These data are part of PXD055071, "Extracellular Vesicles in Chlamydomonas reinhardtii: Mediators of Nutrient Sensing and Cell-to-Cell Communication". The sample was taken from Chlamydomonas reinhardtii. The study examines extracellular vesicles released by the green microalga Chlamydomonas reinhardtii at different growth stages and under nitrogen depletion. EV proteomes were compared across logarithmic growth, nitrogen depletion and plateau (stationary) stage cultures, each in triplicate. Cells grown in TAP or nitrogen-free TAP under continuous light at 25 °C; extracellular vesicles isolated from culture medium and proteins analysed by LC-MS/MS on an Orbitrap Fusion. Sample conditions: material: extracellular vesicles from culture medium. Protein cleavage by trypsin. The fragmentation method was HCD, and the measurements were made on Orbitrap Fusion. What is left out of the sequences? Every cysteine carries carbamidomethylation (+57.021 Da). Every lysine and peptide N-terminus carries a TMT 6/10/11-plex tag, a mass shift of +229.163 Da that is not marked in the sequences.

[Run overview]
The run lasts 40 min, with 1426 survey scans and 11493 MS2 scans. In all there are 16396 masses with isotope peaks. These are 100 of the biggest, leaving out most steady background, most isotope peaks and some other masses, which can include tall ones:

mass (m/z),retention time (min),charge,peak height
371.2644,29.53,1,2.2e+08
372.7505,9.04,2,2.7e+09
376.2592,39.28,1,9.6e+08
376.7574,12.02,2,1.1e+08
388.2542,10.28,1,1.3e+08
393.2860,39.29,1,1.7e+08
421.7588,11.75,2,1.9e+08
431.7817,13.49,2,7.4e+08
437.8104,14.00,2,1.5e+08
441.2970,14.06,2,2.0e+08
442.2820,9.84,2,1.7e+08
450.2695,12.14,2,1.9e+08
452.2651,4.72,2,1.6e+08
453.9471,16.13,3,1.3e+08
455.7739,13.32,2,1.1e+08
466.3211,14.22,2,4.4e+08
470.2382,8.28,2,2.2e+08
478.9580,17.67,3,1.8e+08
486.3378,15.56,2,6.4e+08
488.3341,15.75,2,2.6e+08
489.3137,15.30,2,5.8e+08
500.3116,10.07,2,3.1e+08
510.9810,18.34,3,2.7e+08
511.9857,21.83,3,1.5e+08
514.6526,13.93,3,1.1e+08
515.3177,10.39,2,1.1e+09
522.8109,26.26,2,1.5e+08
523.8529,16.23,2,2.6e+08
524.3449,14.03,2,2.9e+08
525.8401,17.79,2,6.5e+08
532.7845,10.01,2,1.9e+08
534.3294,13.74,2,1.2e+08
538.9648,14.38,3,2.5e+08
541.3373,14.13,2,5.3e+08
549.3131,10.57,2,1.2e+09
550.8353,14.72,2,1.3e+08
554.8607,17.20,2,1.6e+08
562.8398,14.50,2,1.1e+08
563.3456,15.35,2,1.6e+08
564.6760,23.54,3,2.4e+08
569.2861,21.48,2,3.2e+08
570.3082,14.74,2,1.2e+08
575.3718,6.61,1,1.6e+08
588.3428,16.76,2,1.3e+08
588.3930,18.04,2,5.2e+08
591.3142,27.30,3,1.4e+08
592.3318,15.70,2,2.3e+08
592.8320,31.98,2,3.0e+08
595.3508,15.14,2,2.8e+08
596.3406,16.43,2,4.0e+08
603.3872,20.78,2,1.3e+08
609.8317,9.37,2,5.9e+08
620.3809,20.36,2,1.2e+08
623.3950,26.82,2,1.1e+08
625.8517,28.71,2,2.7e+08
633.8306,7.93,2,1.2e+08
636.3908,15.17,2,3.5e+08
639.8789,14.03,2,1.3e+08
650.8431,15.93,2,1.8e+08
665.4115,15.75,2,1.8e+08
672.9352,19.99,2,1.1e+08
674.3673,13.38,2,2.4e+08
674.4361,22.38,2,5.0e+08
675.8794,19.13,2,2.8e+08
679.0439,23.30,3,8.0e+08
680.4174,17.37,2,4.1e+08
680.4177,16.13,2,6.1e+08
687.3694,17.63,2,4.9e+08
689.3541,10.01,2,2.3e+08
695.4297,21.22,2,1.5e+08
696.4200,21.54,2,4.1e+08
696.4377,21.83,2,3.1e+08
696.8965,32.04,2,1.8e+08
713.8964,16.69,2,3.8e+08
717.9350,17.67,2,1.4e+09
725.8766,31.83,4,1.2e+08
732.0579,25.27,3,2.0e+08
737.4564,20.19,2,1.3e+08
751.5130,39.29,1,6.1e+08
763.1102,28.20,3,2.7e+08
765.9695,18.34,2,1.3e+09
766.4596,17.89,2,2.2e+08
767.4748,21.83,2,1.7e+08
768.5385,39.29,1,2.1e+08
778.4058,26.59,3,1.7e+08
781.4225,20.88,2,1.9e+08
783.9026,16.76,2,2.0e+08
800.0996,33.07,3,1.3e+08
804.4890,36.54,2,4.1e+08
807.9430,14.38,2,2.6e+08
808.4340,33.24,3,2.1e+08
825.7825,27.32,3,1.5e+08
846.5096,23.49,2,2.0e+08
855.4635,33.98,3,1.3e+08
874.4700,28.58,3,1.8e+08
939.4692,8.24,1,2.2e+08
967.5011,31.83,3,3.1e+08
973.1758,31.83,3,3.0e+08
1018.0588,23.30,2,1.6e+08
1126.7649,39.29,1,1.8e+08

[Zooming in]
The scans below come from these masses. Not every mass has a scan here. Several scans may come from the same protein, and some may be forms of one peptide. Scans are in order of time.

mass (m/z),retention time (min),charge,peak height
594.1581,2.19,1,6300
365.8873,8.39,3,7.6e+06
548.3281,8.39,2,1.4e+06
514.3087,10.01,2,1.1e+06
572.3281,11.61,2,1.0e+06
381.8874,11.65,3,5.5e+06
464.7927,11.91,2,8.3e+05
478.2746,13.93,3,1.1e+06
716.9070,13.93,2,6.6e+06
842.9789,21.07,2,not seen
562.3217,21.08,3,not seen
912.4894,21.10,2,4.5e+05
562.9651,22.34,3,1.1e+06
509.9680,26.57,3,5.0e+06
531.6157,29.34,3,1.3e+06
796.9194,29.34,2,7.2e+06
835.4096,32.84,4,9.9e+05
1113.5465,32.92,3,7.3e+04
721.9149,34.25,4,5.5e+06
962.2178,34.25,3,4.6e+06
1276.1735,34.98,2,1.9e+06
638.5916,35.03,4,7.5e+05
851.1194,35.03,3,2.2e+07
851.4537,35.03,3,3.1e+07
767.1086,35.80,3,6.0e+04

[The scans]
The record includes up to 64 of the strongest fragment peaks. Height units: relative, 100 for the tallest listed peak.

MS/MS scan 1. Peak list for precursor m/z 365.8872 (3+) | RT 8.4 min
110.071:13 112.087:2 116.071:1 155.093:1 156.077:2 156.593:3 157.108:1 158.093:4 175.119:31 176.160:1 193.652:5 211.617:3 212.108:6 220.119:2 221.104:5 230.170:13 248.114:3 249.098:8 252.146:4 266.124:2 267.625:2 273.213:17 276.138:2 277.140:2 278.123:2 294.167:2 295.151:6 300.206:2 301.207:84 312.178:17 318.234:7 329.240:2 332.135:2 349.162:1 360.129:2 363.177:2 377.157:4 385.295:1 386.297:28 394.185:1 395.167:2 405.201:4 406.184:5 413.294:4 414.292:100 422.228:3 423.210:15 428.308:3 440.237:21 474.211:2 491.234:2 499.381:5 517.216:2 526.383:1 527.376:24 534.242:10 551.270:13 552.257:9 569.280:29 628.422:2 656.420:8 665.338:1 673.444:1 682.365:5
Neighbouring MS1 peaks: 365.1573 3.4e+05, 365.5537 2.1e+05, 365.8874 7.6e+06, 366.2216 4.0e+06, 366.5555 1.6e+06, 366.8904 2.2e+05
Labelled peaks: 414.292 = b(2) | 301.207 = b(1) | 175.119 = y(1) | 569.280 = y(4) | 386.297 = a(2) | 527.376 = b(3) | 440.237 = y(3) | 312.178 = y(2) | 273.213 = a(1) | 423.210 = y(3)-NH3 | 110.071 = Imm-H | 230.170 = whole tag | 551.270 = y(4)-H2O | 552.257 = y(4)-NH3 | 656.420 = b(4) | 295.151 = y(2)-NH3 | 212.108 = y(3)-NH3++ | 682.365 = y(5) | 499.381 = a(3) | 158.093 = y(1)-NH3 | 377.157 = EQH-H2O internal | 156.593 = y(2)++ | 422.228 = y(3)-H2O | 628.422 = a(4) | 395.167 = EQH internal | 276.138 = y(4)-H2O++ | 294.167 = y(2)-H2O | 266.124 = QH internal | 112.087 = Imm-R-NH3 | 665.338 = y(5)-NH3 | 157.108 = y(1)-H2O
Interpretation: AIIEQHR
P(correct): 0.98
Lower-ranked matches: none in contention

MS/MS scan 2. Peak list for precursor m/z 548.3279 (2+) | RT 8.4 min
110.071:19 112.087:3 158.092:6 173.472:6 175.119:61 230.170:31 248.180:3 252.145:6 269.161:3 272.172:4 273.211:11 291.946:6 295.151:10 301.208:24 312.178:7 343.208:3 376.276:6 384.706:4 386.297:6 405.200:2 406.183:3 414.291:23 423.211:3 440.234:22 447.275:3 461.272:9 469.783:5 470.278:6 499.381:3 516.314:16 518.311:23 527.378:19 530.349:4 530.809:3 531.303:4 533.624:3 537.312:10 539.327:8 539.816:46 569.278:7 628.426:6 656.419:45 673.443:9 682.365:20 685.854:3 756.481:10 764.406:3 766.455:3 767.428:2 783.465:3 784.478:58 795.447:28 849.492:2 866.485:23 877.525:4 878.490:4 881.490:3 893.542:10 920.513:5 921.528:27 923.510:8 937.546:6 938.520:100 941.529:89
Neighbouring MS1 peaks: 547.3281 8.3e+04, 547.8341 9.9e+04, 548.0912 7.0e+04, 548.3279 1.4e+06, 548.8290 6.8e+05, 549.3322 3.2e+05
The same neutral mass as scan 1, at another charge and at about the same time. Recurring here: scan 1's b(2), b(3), b(4), y(1), y(2), y(3), y(4) and y(5).
Labelled peaks: 175.119 = y(1) | 784.478 = b(5) | 539.816 = parent-NH3++ | 656.419 = b(4) | 230.170 = whole tag | 795.447 = y(6) | 921.528 = b(6) | 301.208 = b(1) | 414.291 = b(2) | 440.234 = y(3) | 682.365 = y(5) | 527.378 = b(3) | 110.071 = Imm-H | 273.211 = a(1) | 893.542 = a(6) | 756.481 = a(5) | 295.151 = y(2)-NH3 | 461.272 = b(6)++ | 539.327 = parent-H2O++ | 312.178 = y(2) | 569.278 = y(4) | 386.297 = a(2) | 158.092 = y(1)-NH3 | 628.426 = a(4) | 112.087 = Imm-R-NH3 | 423.211 = y(3)-NH3 | 499.381 = a(3)
Interpretation: AIIEQHR
P(correct): 0.98
Lower-ranked matches: none in contention

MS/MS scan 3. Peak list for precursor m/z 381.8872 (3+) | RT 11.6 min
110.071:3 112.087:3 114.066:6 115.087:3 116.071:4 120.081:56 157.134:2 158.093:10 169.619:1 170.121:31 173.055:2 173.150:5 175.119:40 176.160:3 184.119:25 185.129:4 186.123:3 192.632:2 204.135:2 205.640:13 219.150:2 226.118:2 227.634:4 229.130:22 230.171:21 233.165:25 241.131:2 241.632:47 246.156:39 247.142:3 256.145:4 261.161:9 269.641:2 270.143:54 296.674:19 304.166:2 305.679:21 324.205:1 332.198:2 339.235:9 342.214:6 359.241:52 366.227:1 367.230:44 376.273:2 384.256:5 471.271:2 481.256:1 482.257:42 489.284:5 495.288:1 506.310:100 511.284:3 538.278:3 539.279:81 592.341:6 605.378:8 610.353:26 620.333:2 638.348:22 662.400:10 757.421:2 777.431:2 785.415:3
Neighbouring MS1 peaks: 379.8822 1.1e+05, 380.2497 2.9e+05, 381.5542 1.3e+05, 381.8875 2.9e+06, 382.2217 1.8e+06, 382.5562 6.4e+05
Labelled peaks: 506.310 = y(4) | 539.279 = b(3) | 120.081 = Imm-F | 270.143 = b(3)++ | 359.241 = y(3) | 241.632 = b(2)++ | 367.230 = b(1) | 482.257 = b(2) | 175.119 = y(1) | 246.156 = y(2) | 610.353 = a(4) | 184.119 = b(1)++ | 233.165 = FI-CO internal | 229.130 = y(2)-NH3 | 638.348 = b(4) | 230.171 = whole tag | 158.093 = y(1)-NH3 | 662.400 = y(6) | 339.235 = a(1) | 261.161 = FI internal | 605.378 = y(5) | 342.214 = y(3)-NH3 | 489.284 = y(4)-NH3 | 185.129 = IA internal | 110.071 = Imm-H | 511.284 = a(3) | 785.415 = b(5) | 112.087 = Imm-R-NH3 | 157.134 = IA-CO internal | 620.333 = b(4)-H2O | 332.198 = FIA internal | 304.166 = GVF internal | 757.421 = a(5) | 777.431 = y(7) | 173.055 = DG internal
Interpretation: HDGVFIAR
P(correct): 0.99
Lower-ranked matches: none in contention

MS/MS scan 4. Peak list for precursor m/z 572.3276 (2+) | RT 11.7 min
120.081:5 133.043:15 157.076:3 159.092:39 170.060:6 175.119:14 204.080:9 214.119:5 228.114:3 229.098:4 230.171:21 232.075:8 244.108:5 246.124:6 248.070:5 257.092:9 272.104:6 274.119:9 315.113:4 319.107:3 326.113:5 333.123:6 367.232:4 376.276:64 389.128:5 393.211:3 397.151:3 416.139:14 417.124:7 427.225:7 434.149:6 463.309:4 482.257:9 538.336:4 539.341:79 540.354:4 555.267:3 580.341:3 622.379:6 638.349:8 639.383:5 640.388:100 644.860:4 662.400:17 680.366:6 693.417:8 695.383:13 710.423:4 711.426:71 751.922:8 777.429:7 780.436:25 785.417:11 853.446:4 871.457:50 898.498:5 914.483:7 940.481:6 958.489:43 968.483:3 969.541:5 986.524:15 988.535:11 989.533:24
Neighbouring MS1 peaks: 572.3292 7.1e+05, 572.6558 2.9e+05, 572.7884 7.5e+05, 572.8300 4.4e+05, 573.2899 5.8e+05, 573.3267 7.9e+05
The same neutral mass as scan 3, in a different charge state and at about the same time. Shared peaks include scan 3's b(1), b(2), b(4), b(5), y(1), y(6) and y(7).
Labelled peaks: 230.171 = whole tag | 662.400 = y(6) | 175.119 = y(1) | 785.417 = b(5) | 482.257 = b(2) | 638.349 = b(4) | 777.429 = y(7) | 120.081 = Imm-F | 898.498 = b(6) | 969.541 = b(7) | 367.232 = b(1) | 393.211 = b(5)++
Interpretation: HDGVFIAR
P(correct): 0.90
Lower-ranked matches: none in contention

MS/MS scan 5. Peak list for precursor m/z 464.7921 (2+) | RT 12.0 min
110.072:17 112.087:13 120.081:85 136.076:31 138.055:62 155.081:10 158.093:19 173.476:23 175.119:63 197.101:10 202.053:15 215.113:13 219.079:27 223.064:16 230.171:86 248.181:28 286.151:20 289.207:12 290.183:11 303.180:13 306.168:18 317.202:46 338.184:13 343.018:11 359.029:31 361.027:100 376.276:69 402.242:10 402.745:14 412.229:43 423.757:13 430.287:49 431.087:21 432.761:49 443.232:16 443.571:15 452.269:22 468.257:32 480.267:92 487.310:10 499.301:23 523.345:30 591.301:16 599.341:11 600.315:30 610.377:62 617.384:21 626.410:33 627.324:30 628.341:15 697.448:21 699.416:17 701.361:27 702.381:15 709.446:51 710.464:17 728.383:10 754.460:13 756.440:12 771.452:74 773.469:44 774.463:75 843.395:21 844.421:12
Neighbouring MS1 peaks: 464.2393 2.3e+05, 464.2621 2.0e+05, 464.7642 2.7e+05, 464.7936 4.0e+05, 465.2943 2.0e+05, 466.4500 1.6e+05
Labelled peaks: 230.171 = whole tag | 175.119 = y(1) | 430.287 = b(2) | 317.202 = b(1) | 626.410 = b(4) | 499.301 = y(5) | 697.448 = b(5) | 286.151 = y(3)-NH3 | 158.093 = y(1)-NH3 | 754.460 = b(6) | 215.113 = y(2)-NH3 | 303.180 = y(3) | 112.087 = Imm-R-NH3 | 289.207 = a(1) | 402.242 = y(4)
Interpretation: SLPVAGR
P(correct): 0.90
Lower-ranked matches: none in contention

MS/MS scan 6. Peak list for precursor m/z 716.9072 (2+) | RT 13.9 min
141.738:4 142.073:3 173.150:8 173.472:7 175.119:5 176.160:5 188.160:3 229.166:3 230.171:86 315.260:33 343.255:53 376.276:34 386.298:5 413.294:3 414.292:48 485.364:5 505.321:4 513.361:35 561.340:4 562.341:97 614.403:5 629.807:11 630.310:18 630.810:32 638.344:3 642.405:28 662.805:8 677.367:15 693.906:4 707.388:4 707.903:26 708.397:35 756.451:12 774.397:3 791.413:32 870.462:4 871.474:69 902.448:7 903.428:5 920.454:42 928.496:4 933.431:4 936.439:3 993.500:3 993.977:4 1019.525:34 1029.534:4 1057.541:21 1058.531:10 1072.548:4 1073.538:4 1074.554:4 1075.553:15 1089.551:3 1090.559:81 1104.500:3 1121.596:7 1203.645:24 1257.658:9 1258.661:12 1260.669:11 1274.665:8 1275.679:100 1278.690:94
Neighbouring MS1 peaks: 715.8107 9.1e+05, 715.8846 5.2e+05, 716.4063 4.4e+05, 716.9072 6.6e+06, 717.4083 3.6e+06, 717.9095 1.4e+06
Labelled peaks: 562.341 = y(3) | 230.171 = whole tag | 1090.559 = y(8) | 871.474 = b(6) | 343.255 = b(1) | 414.292 = b(2) | 920.454 = y(6) | 513.361 = b(3) | 708.397 = parent-NH3++ | 376.276 = y(1) | 1019.525 = y(7) | 315.260 = a(1) | 791.413 = y(5) | 642.405 = b(4) | 707.903 = parent-H2O++ | 1057.541 = b(8) | 677.367 = y(4) | 756.451 = b(5) | 902.448 = y(6)-H2O | 903.428 = y(6)-NH3 | 485.364 = a(3) | 386.298 = a(2) | 928.496 = b(7) | 1072.548 = y(8)-H2O | 1073.538 = y(8)-NH3 | 505.321 = y(2)
Interpretation: IAVENDGEK
P(correct): 0.99
Lower-ranked matches: none in contention

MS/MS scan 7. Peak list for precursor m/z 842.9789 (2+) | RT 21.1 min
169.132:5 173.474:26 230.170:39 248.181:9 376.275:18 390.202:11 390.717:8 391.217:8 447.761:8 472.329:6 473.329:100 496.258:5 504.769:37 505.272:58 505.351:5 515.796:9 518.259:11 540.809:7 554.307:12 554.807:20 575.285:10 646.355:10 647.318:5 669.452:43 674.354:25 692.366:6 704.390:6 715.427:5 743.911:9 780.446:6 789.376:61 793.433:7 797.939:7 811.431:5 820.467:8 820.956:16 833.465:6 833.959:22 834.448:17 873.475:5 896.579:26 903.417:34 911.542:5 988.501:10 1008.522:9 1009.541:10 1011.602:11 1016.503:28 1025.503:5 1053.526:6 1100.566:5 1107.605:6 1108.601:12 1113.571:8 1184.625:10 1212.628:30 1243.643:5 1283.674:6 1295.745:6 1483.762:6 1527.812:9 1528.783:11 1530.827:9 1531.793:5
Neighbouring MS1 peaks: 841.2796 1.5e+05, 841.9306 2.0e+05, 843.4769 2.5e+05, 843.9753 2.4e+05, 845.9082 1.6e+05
Labelled peaks: 473.329 = y(2) | 789.376 = b(6) | 669.452 = y(4) | 230.170 = whole tag | 903.417 = b(7) | 1212.628 = b(10) | 1016.503 = b(8) | 896.579 = y(6) | 674.354 = b(5) | 833.959 = parent-H2O++ | 376.275 = y(1) | 518.259 = b(3) | 1011.602 = y(7) | 390.202 = b(1) | 575.285 = b(4) | 1184.625 = a(10) | 646.355 = a(5) | 1113.571 = b(9) | 1295.745 = y(11)
Interpretation: CGAGVN(deam)NIPVPK
P(correct): 0.99
Lower-ranked matches: none in contention

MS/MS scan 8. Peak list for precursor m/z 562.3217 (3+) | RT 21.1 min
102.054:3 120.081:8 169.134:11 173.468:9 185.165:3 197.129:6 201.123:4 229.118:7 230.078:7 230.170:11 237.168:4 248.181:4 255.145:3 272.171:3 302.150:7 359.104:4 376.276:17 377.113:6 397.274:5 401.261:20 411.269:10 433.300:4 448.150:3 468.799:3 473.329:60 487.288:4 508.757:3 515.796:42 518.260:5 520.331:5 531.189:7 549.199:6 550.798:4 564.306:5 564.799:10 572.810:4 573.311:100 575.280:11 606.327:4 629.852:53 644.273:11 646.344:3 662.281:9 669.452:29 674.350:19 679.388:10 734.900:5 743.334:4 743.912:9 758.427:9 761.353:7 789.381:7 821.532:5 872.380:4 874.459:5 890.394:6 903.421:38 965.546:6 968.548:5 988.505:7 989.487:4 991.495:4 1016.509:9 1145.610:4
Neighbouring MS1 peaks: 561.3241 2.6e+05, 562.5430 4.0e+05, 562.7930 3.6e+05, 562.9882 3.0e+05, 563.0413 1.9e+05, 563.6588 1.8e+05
The same neutral mass as scan 7, in a different charge state and at about the same time. Recurring here: scan 7's b(4), b(5), b(6), b(7), b(8), y(1), y(2) and y(4).
Labelled peaks: 473.329 = y(2) | 903.421 = b(7) | 669.452 = y(4) | 674.350 = b(5) | 376.276 = y(1) | 230.170 = whole tag | 575.280 = b(4) | 1016.509 = b(8) | 988.505 = a(8) | 789.381 = b(6) | 518.260 = b(3) | 237.168 = y(2)++
Interpretation: CGAGVN(deam)NIPVPK
P(correct): 0.90
Lower-ranked matches: CGAGVNN(deam)IPVPK (0.10)

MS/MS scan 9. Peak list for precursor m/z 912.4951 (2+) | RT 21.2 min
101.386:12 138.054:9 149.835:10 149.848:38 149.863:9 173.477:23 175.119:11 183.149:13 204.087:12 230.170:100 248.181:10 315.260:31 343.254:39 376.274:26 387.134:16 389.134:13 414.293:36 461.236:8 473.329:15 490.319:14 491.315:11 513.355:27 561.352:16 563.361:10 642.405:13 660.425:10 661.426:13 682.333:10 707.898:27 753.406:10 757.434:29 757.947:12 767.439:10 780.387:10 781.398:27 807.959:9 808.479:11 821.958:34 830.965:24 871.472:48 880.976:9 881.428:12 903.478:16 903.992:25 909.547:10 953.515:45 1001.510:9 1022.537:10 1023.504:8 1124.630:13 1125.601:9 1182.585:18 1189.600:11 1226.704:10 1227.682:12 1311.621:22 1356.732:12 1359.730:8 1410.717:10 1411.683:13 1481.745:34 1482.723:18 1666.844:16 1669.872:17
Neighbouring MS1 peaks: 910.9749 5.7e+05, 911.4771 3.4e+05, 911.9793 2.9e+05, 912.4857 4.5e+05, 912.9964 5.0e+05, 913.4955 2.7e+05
Against scan 6, this peptide measures about 391.18 Da heavier. Recurring here: that scan's b(1), b(2), b(3), b(4) and b(6). Shifted by that mass: that scan's y(1) to 767.439 (y(4) here), y(3) to 953.515 (y(6) here), y(5) to 1182.585 (y(8) here), y(6) to 1311.621 (y(9) here), y(7) to 1410.717 (y(10) here).
Labelled peaks: 230.170 = whole tag | 871.472 = b(6) | 953.515 = y(6) | 343.254 = b(1) | 414.293 = b(2) | 821.958 = b(11)++ | 1481.745 = y(11) | 315.260 = a(1) | 757.434 = b(10)++ | 513.355 = b(3) | 707.898 = b(9)++ | 903.992 = parent-NH3++ | 1311.621 = y(9) | 1182.585 = y(8) | 903.478 = parent-H2O++ | 642.405 = b(4) | 767.439 = y(4) | 1410.717 = y(10)
Interpretation: IAVENDGEKVEY
P(correct): 0.99
Lower-ranked matches: none in contention

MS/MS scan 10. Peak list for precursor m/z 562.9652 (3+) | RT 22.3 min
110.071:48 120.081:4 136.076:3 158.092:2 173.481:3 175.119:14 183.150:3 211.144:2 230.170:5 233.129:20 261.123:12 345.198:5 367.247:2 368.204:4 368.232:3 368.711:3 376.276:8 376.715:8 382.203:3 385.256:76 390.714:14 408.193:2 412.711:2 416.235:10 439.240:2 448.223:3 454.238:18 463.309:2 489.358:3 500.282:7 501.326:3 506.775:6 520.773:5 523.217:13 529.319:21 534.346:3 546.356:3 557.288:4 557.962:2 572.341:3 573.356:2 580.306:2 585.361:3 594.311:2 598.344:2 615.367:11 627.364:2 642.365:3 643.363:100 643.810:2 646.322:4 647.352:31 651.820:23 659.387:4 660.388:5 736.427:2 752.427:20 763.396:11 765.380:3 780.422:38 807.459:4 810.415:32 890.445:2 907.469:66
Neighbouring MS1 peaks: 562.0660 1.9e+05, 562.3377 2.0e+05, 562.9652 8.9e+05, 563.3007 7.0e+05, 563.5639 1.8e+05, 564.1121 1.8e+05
Labelled peaks: 643.363 = b(4) | 385.256 = y(3) | 907.469 = y(7) | 110.071 = Imm-H | 780.422 = b(5) | 810.415 = y(6) | 647.352 = y(5) | 651.820 = b(9)++ | 529.319 = b(3) | 233.129 = PY-CO internal | 752.427 = a(5) | 454.238 = y(7)++ | 175.119 = y(1) | 390.714 = b(5)++ | 523.217 = PYFD internal | 261.123 = PY internal | 615.367 = a(4) | 763.396 = b(5)-NH3 | 416.235 = b(2) | 500.282 = y(4) | 345.198 = b(1) | 230.170 = whole tag | 520.773 = b(7)++ | 120.081 = Imm-F | 557.288 = parent-NH3+++ | 382.203 = b(5)-NH3++ | 368.232 = y(3)-NH3 | 136.076 = Imm-Y | 501.326 = a(3) | 183.150 = PI-CO internal | 890.445 = y(7)-NH3 | 439.240 = b(6)++ | 367.247 = y(3)-H2O | 408.193 = PYF internal | 211.144 = PI internal | 594.311 = b(8)++ | 158.092 = y(1)-NH3
Interpretation: DALNHPYFDPIR
P(correct): 0.99
Lower-ranked matches: none in contention

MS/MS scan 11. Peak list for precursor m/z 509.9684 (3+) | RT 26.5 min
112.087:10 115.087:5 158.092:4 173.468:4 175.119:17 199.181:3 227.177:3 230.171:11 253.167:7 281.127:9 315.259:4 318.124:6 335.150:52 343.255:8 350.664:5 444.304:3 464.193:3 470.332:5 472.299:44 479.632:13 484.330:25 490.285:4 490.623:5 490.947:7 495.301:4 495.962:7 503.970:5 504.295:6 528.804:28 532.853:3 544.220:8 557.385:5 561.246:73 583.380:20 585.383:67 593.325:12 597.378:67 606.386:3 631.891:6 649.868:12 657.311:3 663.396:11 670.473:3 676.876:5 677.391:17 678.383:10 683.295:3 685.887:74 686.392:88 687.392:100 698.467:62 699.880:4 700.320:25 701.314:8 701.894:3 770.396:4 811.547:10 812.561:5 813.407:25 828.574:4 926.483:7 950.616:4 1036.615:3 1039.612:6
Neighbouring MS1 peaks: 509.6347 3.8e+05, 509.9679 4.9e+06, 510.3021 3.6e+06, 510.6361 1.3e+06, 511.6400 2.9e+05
Labelled peaks: 561.246 = y(4) | 585.383 = b(3) | 597.378 = b(8)++ | 698.467 = b(4) | 335.150 = y(2) | 472.299 = b(2) | 528.804 = y(8)++ | 700.320 = y(5)-NH3 | 484.330 = b(6)++ | 813.407 = y(6)-NH3 | 175.119 = y(1) | 677.391 = b(9)++ | 593.325 = y(9)++ | 230.171 = whole tag | 112.087 = Imm-R-NH3 | 811.547 = b(5) | 281.127 = y(4)++ | 544.220 = y(4)-NH3 | 343.255 = b(1) | 926.483 = y(7)-NH3 | 504.295 = parent-NH3+++ | 318.124 = y(2)-NH3 | 557.385 = a(3) | 350.664 = y(5)-NH3++ | 503.970 = parent-H2O+++ | 158.092 = y(1)-NH3 | 315.259 = a(1) | 670.473 = a(4) | 444.304 = a(2) | 532.853 = b(7)++ | 464.193 = y(3) | 199.181 = LL-CO internal | 227.177 = LL internal
Interpretation: LELLIRPECR
P(correct): 0.99
Lower-ranked matches: none in contention

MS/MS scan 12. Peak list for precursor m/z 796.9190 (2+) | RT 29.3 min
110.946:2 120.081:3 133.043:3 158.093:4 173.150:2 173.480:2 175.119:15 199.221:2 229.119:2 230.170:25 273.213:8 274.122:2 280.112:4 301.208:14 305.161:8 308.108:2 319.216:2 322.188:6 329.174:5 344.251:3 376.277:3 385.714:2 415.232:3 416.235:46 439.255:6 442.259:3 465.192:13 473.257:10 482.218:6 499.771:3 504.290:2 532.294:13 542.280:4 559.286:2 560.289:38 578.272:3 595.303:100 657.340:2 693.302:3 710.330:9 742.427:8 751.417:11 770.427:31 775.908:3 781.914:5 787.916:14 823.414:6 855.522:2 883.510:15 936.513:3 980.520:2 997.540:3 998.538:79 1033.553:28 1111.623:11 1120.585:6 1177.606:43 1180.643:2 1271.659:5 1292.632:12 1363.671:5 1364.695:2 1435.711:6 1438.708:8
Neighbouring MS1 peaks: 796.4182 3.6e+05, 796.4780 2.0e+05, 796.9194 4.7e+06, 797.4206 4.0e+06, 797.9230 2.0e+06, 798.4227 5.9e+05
Labelled peaks: 595.303 = y(4) | 998.538 = b(8) | 416.235 = b(2) | 1177.606 = y(10) | 560.289 = b(4) | 770.427 = b(6) | 1033.553 = y(8) | 230.170 = whole tag | 175.119 = y(1) | 883.510 = b(7) | 787.916 = parent-H2O++ | 301.208 = b(1) | 532.294 = a(4) | 465.192 = y(3)-NH3 | 1292.632 = y(11) | 1111.623 = b(9) | 473.257 = b(3) | 710.330 = y(5) | 273.213 = a(1) | 305.161 = y(2)-NH3 | 742.427 = a(6) | 823.414 = y(6) | 439.255 = PIID internal | 322.188 = y(2) | 1120.585 = y(9) | 482.218 = y(3) | 1271.659 = b(10) | 542.280 = b(4)-H2O | 280.112 = CF-CO internal | 158.093 = y(1)-NH3 | 693.302 = y(5)-NH3 | 578.272 = y(4)-NH3 | 120.081 = Imm-F | 133.043 = Imm-C(cam) | 980.520 = b(8)-H2O | 308.108 = CF internal | 657.340 = b(5) | 229.119 = ID internal | 274.122 = IC internal
Interpretation: ADGSPIIDICFR
P(correct): 0.99
Lower-ranked matches: none in contention

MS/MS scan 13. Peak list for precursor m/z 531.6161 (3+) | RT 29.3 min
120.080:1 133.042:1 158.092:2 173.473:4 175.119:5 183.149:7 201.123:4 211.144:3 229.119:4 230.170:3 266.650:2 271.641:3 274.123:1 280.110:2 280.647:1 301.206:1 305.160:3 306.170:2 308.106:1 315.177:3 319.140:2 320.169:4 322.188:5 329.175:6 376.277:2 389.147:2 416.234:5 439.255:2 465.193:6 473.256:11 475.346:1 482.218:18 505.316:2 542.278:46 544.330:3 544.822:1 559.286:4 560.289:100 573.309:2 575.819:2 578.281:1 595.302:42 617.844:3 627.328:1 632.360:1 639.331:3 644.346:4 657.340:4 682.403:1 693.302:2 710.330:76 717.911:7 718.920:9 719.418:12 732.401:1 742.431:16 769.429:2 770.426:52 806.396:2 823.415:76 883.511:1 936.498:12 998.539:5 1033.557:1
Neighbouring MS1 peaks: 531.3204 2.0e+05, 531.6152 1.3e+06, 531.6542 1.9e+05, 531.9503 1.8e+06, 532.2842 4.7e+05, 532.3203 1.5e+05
Same neutral mass as scan 12, in a different charge state and at about the same time. The peaks in common include scan 12's b(8), y(1), y(2), y(3), y(4), y(5), y(6) and y(8).
Labelled peaks: 560.289 = b(4) | 710.330 = y(5) | 823.415 = y(6) | 770.426 = b(6) | 542.278 = b(4)-H2O | 595.302 = y(4) | 482.218 = y(3) | 742.431 = a(6) | 936.498 = y(7) | 473.256 = b(3) | 183.149 = PI-CO internal | 465.193 = y(3)-NH3 | 175.119 = y(1) | 998.539 = b(8) | 416.234 = b(2) | 322.188 = y(2) | 229.119 = ID internal | 201.123 = ID-CO internal | 657.340 = b(5) | 305.160 = y(2)-NH3 | 639.331 = b(5)-H2O | 230.170 = whole tag | 211.144 = PI internal | 280.110 = CF-CO internal | 693.302 = y(5)-NH3 | 439.255 = PIID internal | 389.147 = DIC internal | 158.092 = y(1)-NH3 | 301.206 = b(1) | 1033.557 = y(8) | 120.080 = Imm-F | 883.511 = b(7) | 308.106 = CF internal | 133.042 = Imm-C(cam) | 578.281 = y(4)-NH3 | 274.123 = IC internal
Interpretation: ADGSPIIDICFR
P(correct): 0.99
Lower-ranked matches: none in contention

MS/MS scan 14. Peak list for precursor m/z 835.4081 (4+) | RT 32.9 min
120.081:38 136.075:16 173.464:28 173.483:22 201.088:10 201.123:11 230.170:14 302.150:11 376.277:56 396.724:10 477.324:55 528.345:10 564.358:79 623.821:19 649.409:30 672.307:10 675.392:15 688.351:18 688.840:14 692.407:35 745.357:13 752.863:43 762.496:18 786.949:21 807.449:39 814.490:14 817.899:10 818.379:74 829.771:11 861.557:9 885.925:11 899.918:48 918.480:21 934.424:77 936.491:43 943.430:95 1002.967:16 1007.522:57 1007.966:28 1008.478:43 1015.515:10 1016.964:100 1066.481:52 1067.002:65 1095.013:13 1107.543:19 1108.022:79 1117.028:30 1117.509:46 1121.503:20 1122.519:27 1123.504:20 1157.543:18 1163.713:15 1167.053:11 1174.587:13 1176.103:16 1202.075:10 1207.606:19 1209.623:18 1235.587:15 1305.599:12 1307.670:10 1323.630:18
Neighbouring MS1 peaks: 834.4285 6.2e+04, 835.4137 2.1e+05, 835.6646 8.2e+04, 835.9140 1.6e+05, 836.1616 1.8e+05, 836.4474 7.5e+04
Labelled peaks: 1016.964 = b(13)++ | 943.430 = b(12)++ | 1108.022 = b(15)-H2O++ | 564.358 = y(3) | 934.424 = b(12)-H2O++ | 818.379 = b(10)++ | 1007.522 = y(7) | 376.277 = y(1) | 477.324 = y(2) | 1066.481 = b(14)++ | 899.918 = b(11)++ | 936.491 = y(6) | 752.863 = b(9)++ | 807.449 = y(5) | 120.081 = Imm-F | 692.407 = y(4) | 1117.028 = b(15)++ | 1007.966 = b(13)-H2O++ | 918.480 = y(6)-H2O | 623.821 = b(7)++ | 688.351 = b(8)++ | 1157.543 = b(16)-H2O++ | 136.075 = Imm-Y | 675.392 = y(4)-NH3 | 230.170 = whole tag | 201.123 = VT internal | 201.088 = AE internal | 1202.075 = b(17)++
Interpretation: NDDEDAKEEMYSFVTVAEDQSTK
P(correct): 0.99
Lower-ranked matches: none in contention

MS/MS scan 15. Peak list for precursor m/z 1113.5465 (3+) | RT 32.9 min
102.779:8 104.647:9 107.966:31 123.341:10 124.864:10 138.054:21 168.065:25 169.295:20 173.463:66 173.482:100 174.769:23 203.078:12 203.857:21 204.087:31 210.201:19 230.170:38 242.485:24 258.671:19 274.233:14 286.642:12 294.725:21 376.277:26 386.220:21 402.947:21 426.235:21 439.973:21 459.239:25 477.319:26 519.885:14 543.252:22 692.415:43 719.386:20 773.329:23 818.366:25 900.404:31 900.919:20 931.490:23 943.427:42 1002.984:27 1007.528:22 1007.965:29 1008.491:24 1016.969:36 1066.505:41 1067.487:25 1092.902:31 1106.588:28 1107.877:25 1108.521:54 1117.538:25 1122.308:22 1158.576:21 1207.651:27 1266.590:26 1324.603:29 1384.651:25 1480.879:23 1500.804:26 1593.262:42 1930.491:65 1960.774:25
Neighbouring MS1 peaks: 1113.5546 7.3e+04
Same neutral mass as scan 14, in a different charge state and at about the same time. Recurring here: scan 14's b(10)++, b(12)++, b(13)++, b(14)++, y(1), y(2), y(4) and y(7).
Labelled peaks: 1108.521 = b(15)-NH3++ | 692.415 = y(4) | 943.427 = b(12)++ | 1066.505 = b(14)++ | 230.170 = whole tag | 1016.969 = b(13)++ | 1007.965 = b(13)-H2O++ | 1106.588 = y(8) | 1207.651 = y(9) | 376.277 = y(1) | 1266.590 = b(18)++ | 477.319 = y(2) | 818.366 = b(10)++ | 459.239 = b(2) | 1107.877 = parent-NH3+++ | 1007.528 = y(7)
Interpretation: NDDEDAKEEMYSFVTVAEDQSTK
P(correct): 0.99
Lower-ranked matches: none in contention

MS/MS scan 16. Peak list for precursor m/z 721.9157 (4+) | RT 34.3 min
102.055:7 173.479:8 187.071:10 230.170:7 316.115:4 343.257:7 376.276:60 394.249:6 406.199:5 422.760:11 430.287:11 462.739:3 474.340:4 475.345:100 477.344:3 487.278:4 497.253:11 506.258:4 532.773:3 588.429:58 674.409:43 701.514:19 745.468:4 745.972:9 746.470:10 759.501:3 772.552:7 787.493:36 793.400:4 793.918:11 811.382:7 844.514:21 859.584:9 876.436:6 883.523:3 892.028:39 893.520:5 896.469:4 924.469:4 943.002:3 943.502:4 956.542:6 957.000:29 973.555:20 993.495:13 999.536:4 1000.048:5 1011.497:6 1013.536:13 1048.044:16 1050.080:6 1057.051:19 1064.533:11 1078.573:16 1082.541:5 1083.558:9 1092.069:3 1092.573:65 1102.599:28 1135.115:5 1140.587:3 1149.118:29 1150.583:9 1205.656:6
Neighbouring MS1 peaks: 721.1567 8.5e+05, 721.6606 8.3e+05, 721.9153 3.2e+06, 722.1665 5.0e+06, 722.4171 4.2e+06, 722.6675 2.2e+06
Labelled peaks: 475.345 = y(2) | 1092.573 = b(18)++ | 376.276 = y(1) | 588.429 = y(3) | 674.409 = b(4) | 892.028 = y(14)++ | 787.493 = b(5) | 957.000 = b(15)++ | 1149.118 = b(19)++ | 1102.599 = b(8) | 844.514 = b(6) | 973.555 = b(7) | 701.514 = y(4) | 1057.051 = b(17)++ | 1048.044 = b(17)-H2O++ | 1013.536 = b(16)++ | 793.918 = b(12)++ | 430.287 = b(2) | 187.071 = GE internal | 1083.558 = b(18)-H2O++ | 859.584 = y(6) | 230.170 = whole tag | 772.552 = y(5) | 102.055 = Imm-E | 343.257 = b(1) | 956.542 = y(15)++ | 1205.656 = b(20)++ | 316.115 = GEE internal | 759.501 = a(5) | 883.523 = y(14)-NH3++
Interpretation: ISPFLGEEPCARPTQISALLVK
P(correct): 0.99
Lower-ranked matches: none in contention

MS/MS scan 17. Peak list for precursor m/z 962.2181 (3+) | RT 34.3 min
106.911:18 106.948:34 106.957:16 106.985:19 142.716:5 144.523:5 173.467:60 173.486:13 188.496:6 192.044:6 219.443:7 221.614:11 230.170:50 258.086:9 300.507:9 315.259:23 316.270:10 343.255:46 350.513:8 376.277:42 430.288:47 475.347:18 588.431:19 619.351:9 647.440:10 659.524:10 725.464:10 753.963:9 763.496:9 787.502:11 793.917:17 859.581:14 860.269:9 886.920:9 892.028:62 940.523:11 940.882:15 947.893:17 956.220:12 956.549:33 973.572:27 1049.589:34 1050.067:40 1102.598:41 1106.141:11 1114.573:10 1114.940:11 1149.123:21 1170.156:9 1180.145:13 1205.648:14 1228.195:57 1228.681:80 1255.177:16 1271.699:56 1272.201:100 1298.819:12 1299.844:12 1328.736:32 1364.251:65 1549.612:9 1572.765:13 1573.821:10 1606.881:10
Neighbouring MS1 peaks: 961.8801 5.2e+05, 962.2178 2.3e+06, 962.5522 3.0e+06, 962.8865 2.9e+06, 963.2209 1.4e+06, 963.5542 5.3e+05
The same neutral mass as scan 16, at another charge and at about the same time. Shared peaks include that scan's b(19)++, b(20)++, y(1), y(2), y(3), y(6), y(14)++ and y(15)++.
Labelled peaks: 1272.201 = y(21)++ 13C | 892.028 = y(14)++ | 1228.195 = y(20)++ | 1271.699 = y(21)++ | 230.170 = whole tag | 430.288 = b(2) | 343.255 = b(1) | 376.277 = y(1) | 1102.598 = b(8) | 1049.589 = y(17)++ | 956.549 = y(15)++ | 973.572 = b(7) | 315.259 = a(1) | 1149.123 = b(19)++ | 588.431 = y(3) | 475.347 = y(2) | 793.917 = b(12)++ | 1255.177 = b(21)++ | 859.581 = y(6) | 1205.648 = b(20)++ | 1298.819 = y(10) | 956.220 = parent-H2O+++ | 787.502 = b(5) | 1106.141 = y(18)++ | 763.496 = y(12)++
Interpretation: ISPFLGEEPCARPTQISALLVK
P(correct): 0.99
Lower-ranked matches: none in contention

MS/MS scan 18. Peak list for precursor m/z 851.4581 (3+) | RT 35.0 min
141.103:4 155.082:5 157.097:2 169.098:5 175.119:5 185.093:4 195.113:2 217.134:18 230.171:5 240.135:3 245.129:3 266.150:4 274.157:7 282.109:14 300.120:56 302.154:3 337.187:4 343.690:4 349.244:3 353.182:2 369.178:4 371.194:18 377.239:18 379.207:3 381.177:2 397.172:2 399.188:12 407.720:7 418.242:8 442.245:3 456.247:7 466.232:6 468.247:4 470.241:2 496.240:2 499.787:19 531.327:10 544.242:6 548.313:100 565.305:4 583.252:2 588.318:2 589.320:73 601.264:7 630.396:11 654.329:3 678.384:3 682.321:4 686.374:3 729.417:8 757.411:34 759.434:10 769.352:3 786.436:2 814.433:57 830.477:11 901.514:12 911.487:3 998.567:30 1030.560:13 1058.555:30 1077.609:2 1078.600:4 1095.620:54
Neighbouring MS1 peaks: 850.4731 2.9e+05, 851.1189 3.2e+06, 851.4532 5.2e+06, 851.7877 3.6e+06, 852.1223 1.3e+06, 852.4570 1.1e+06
Labelled peaks: 548.313 = y(11)++ | 589.320 = b(3) | 814.433 = b(6) | 300.120 = PSD internal | 1095.620 = y(11) | 757.411 = b(5) | 998.567 = y(10) | 1058.555 = b(8) | 499.787 = y(10)++ | 371.194 = AAEV internal | 377.239 = b(1) | 217.134 = PF-CO internal | 282.109 = PSD-H2O internal | 1030.560 = a(8) | 399.188 = PSDV internal | 901.514 = y(9) | 830.477 = y(8) | 630.396 = y(6) | 759.434 = y(7) | 531.327 = y(5) | 418.242 = y(4) | 729.417 = a(5) | 466.232 = PPAAE internal | 544.242 = PFPSD internal | 169.098 = PA internal | 230.171 = whole tag | 155.082 = GP internal | 175.119 = y(1) | 185.093 = PS internal | 369.178 = PAAE internal | 468.247 = PAAEV internal | 266.150 = PPA internal | 337.187 = PPAA internal | 1078.600 = y(11)-NH3 | 141.103 = PA-CO internal | 349.244 = a(1) | 245.129 = PF internal | 240.135 = PAA internal | 686.374 = b(4) | 911.487 = b(7) | 157.097 = PS-CO internal | 195.113 = PP internal | 1077.609 = y(11)-H2O | 786.436 = a(6) | 470.241 = PAGPF internal | 496.240 = PSDVP internal | 381.177 = PDPA internal
Interpretation: FPDPAGPFPSDVPPAAEVIGSVR isolated at M+1
P(correct): 0.90
Lower-ranked matches: none in contention

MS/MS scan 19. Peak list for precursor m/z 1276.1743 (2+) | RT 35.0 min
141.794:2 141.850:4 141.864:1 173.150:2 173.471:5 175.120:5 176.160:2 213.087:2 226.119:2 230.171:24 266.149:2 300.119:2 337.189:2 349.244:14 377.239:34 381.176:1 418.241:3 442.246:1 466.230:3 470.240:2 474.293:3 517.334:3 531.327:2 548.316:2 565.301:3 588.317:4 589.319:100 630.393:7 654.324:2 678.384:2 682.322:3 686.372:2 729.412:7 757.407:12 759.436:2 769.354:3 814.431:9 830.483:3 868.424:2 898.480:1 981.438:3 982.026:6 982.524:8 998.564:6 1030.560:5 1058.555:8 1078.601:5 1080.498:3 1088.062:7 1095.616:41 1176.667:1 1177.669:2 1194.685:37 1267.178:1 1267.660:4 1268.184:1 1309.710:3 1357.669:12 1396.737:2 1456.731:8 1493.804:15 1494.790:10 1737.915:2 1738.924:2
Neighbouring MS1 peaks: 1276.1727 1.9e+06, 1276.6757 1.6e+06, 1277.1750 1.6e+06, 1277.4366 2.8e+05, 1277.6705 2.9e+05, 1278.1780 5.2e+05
Labelled peaks: 589.319 = b(3) | 1095.616 = y(11) | 1194.685 = y(12) | 377.239 = b(1) | 230.171 = whole tag | 1493.804 = y(15) | 349.244 = a(1) | 1357.669 = b(11) | 757.407 = b(5) | 814.431 = b(6) | 1058.555 = b(8) | 982.524 = y(20)++ 13C | 1456.731 = b(12) | 630.393 = y(6) | 1088.062 = y(22)++ | 729.412 = a(5) | 982.026 = y(20)++ | 998.564 = y(10) | 1030.560 = a(8) | 175.120 = y(1) | 1078.601 = y(11)-NH3 | 1267.660 = parent-NH3++ | 565.301 = PPAAEV internal | 466.230 = PPAAE internal | 418.241 = y(4) | 474.293 = b(2) | 1309.710 = y(13) | 830.483 = y(8) | 213.087 = PD internal | 531.327 = y(5) | 759.436 = y(7) | 300.119 = PSD internal | 1396.737 = y(14) | 470.240 = PAGPF internal | 1738.924 = y(17) 13C | 226.119 = PAG internal | 686.372 = b(4) | 337.189 = PPAA internal | 1177.669 = y(12)-NH3 | 548.316 = y(11)++ | 266.149 = PPA internal | 1737.915 = y(17) | 1267.178 = parent-H2O++ | 1176.667 = y(12)-H2O | 381.176 = PDPA internal
Interpretation: FPDPAGPFPSDVPPAAEVIGSVR
P(correct): 0.99
Lower-ranked matches: none in contention

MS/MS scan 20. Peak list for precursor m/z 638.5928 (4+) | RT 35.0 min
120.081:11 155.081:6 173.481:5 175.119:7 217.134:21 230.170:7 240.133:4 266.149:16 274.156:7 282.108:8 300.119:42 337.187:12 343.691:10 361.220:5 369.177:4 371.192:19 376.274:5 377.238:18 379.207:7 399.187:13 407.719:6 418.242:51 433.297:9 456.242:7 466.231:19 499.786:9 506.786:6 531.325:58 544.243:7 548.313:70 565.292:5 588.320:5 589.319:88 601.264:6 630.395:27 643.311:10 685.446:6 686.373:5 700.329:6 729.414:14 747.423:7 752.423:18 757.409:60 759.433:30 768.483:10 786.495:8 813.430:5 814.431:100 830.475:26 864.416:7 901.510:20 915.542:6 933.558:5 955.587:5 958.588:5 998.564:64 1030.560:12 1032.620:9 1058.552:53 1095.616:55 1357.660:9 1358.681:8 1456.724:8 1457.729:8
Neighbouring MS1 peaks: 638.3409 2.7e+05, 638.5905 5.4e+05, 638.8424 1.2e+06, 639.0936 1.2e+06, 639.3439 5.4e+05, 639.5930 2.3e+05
The same neutral mass as scan 19, at another charge and at about the same time. Shared peaks include scan 19's y(4), y(5), y(6), y(7), y(8), y(10), y(11) and y(11)++.
Labelled peaks: 814.431 = b(6) | 589.319 = b(3) | 548.313 = y(11)++ | 998.564 = y(10) | 757.409 = b(5) | 531.325 = y(5) | 1095.616 = y(11) | 1058.552 = b(8) | 418.242 = y(4) | 300.119 = PSD internal | 759.433 = y(7) | 630.395 = y(6) | 830.475 = y(8) | 901.510 = y(9) | 371.192 = AAEV internal | 466.231 = PPAAE internal | 377.238 = b(1) | 266.149 = PPA internal | 729.414 = a(5) | 399.187 = PSDV internal | 1030.560 = a(8) | 337.187 = PPAA internal | 120.081 = Imm-F | 643.311 = PFPSDV internal | 1357.660 = b(11) | 499.786 = y(10)++ | 1457.729 = b(12) 13C | 282.108 = PSD-H2O internal | 1456.724 = b(12) | 175.119 = y(1) | 544.243 = PFPSD internal | 230.170 = whole tag | 155.081 = GP internal | 361.220 = y(3) | 686.373 = b(4) | 240.133 = PAA internal | 369.177 = PAAE internal
Interpretation: FPDPAGPFPSDVPPAAEVIGSVR
P(correct): 0.99
Lower-ranked matches: none in contention

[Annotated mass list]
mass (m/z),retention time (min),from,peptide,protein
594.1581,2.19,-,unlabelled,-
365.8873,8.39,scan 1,AIIEQHR,rRNA 2'-O-methyltransferase fibrillarin (A8IA86)
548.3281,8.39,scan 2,AIIEQHR,rRNA 2'-O-methyltransferase fibrillarin (A8IA86)
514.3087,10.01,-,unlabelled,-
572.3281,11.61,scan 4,HDGVFIAR,rRNA 2'-O-methyltransferase fibrillarin (A8IA86)
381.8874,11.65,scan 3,HDGVFIAR,rRNA 2'-O-methyltransferase fibrillarin (A8IA86)
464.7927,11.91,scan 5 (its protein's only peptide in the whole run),SLPVAGR,Actin-related protein 3 (A0A2K3CVD9) (rests on one peptide)
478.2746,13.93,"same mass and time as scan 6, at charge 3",IAVENDGEK,rRNA 2'-O-methyltransferase fibrillarin (A8IA86)
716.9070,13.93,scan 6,IAVENDGEK,rRNA 2'-O-methyltransferase fibrillarin (A8IA86)
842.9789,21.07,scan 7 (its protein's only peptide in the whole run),CGAGVN(deam)NIPVPK,Phosphoglycerate dehydrogenase (A0A2K3DKU5) (rests on one peptide)
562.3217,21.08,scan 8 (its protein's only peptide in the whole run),CGAGVN(deam)NIPVPK (site uncertain),Phosphoglycerate dehydrogenase (A0A2K3DKU5) (rests on one peptide)
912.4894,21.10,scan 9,IAVENDGEKVEY,rRNA 2'-O-methyltransferase fibrillarin (A8IA86)
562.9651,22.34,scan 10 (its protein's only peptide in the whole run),DALNHPYFDPIR,non-specific serine/threonine protein kinase (A8JF80) (rests on one peptide)
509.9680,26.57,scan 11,LELLIRPECR,Pherophorin domain-containing protein (A0A2K3DUA6)
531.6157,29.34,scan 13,ADGSPIIDICFR,Pherophorin domain-containing protein (A0A2K3DUA6)
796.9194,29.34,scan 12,ADGSPIIDICFR,Pherophorin domain-containing protein (A0A2K3DUA6)
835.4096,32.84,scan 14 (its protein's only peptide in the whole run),NDDEDAKEEMYSFVTVAEDQSTK,RPL31 (rests on one peptide)
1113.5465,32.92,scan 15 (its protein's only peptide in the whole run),NDDEDAKEEMYSFVTVAEDQSTK,RPL31 (rests on one peptide)
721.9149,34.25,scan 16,ISPFLGEEPCARPTQISALLVK,Pherophorin domain-containing protein (A0A2K3DUA6)
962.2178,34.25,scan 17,ISPFLGEEPCARPTQISALLVK,Pherophorin domain-containing protein (A0A2K3DUA6)
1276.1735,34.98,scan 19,FPDPAGPFPSDVPPAAEVIGSVR,Pherophorin domain-containing protein (A0A2K3DUA6)
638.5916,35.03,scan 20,FPDPAGPFPSDVPPAAEVIGSVR,Pherophorin domain-containing protein (A0A2K3DUA6)
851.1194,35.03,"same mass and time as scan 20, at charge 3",FPDPAGPFPSDVPPAAEVIGSVR,Pherophorin domain-containing protein (A0A2K3DUA6)
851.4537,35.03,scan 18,FPDPAGPFPSDVPPAAEVIGSVR isolated at M+1,Pherophorin domain-containing protein (A0A2K3DUA6)
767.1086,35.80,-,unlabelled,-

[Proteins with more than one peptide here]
- Scans 1, 2, 3, 4, 6 and 9: 4 peptides of rRNA 2'-O-methyltransferase fibrillarin (CHLRE_02g077300v5, A8IA86). These scans cover residues 80-94 and 117-128 of its 315 residues.
- Scans 11, 12, 13, 16, 17, 18, 19 and 20: 4 peptides of Pherophorin domain-containing protein (CHLRE_04g221450v5, A0A2K3DUA6). These scans cover residues 105-127, 212-233, 641-650 and 698-709 of its 756 residues.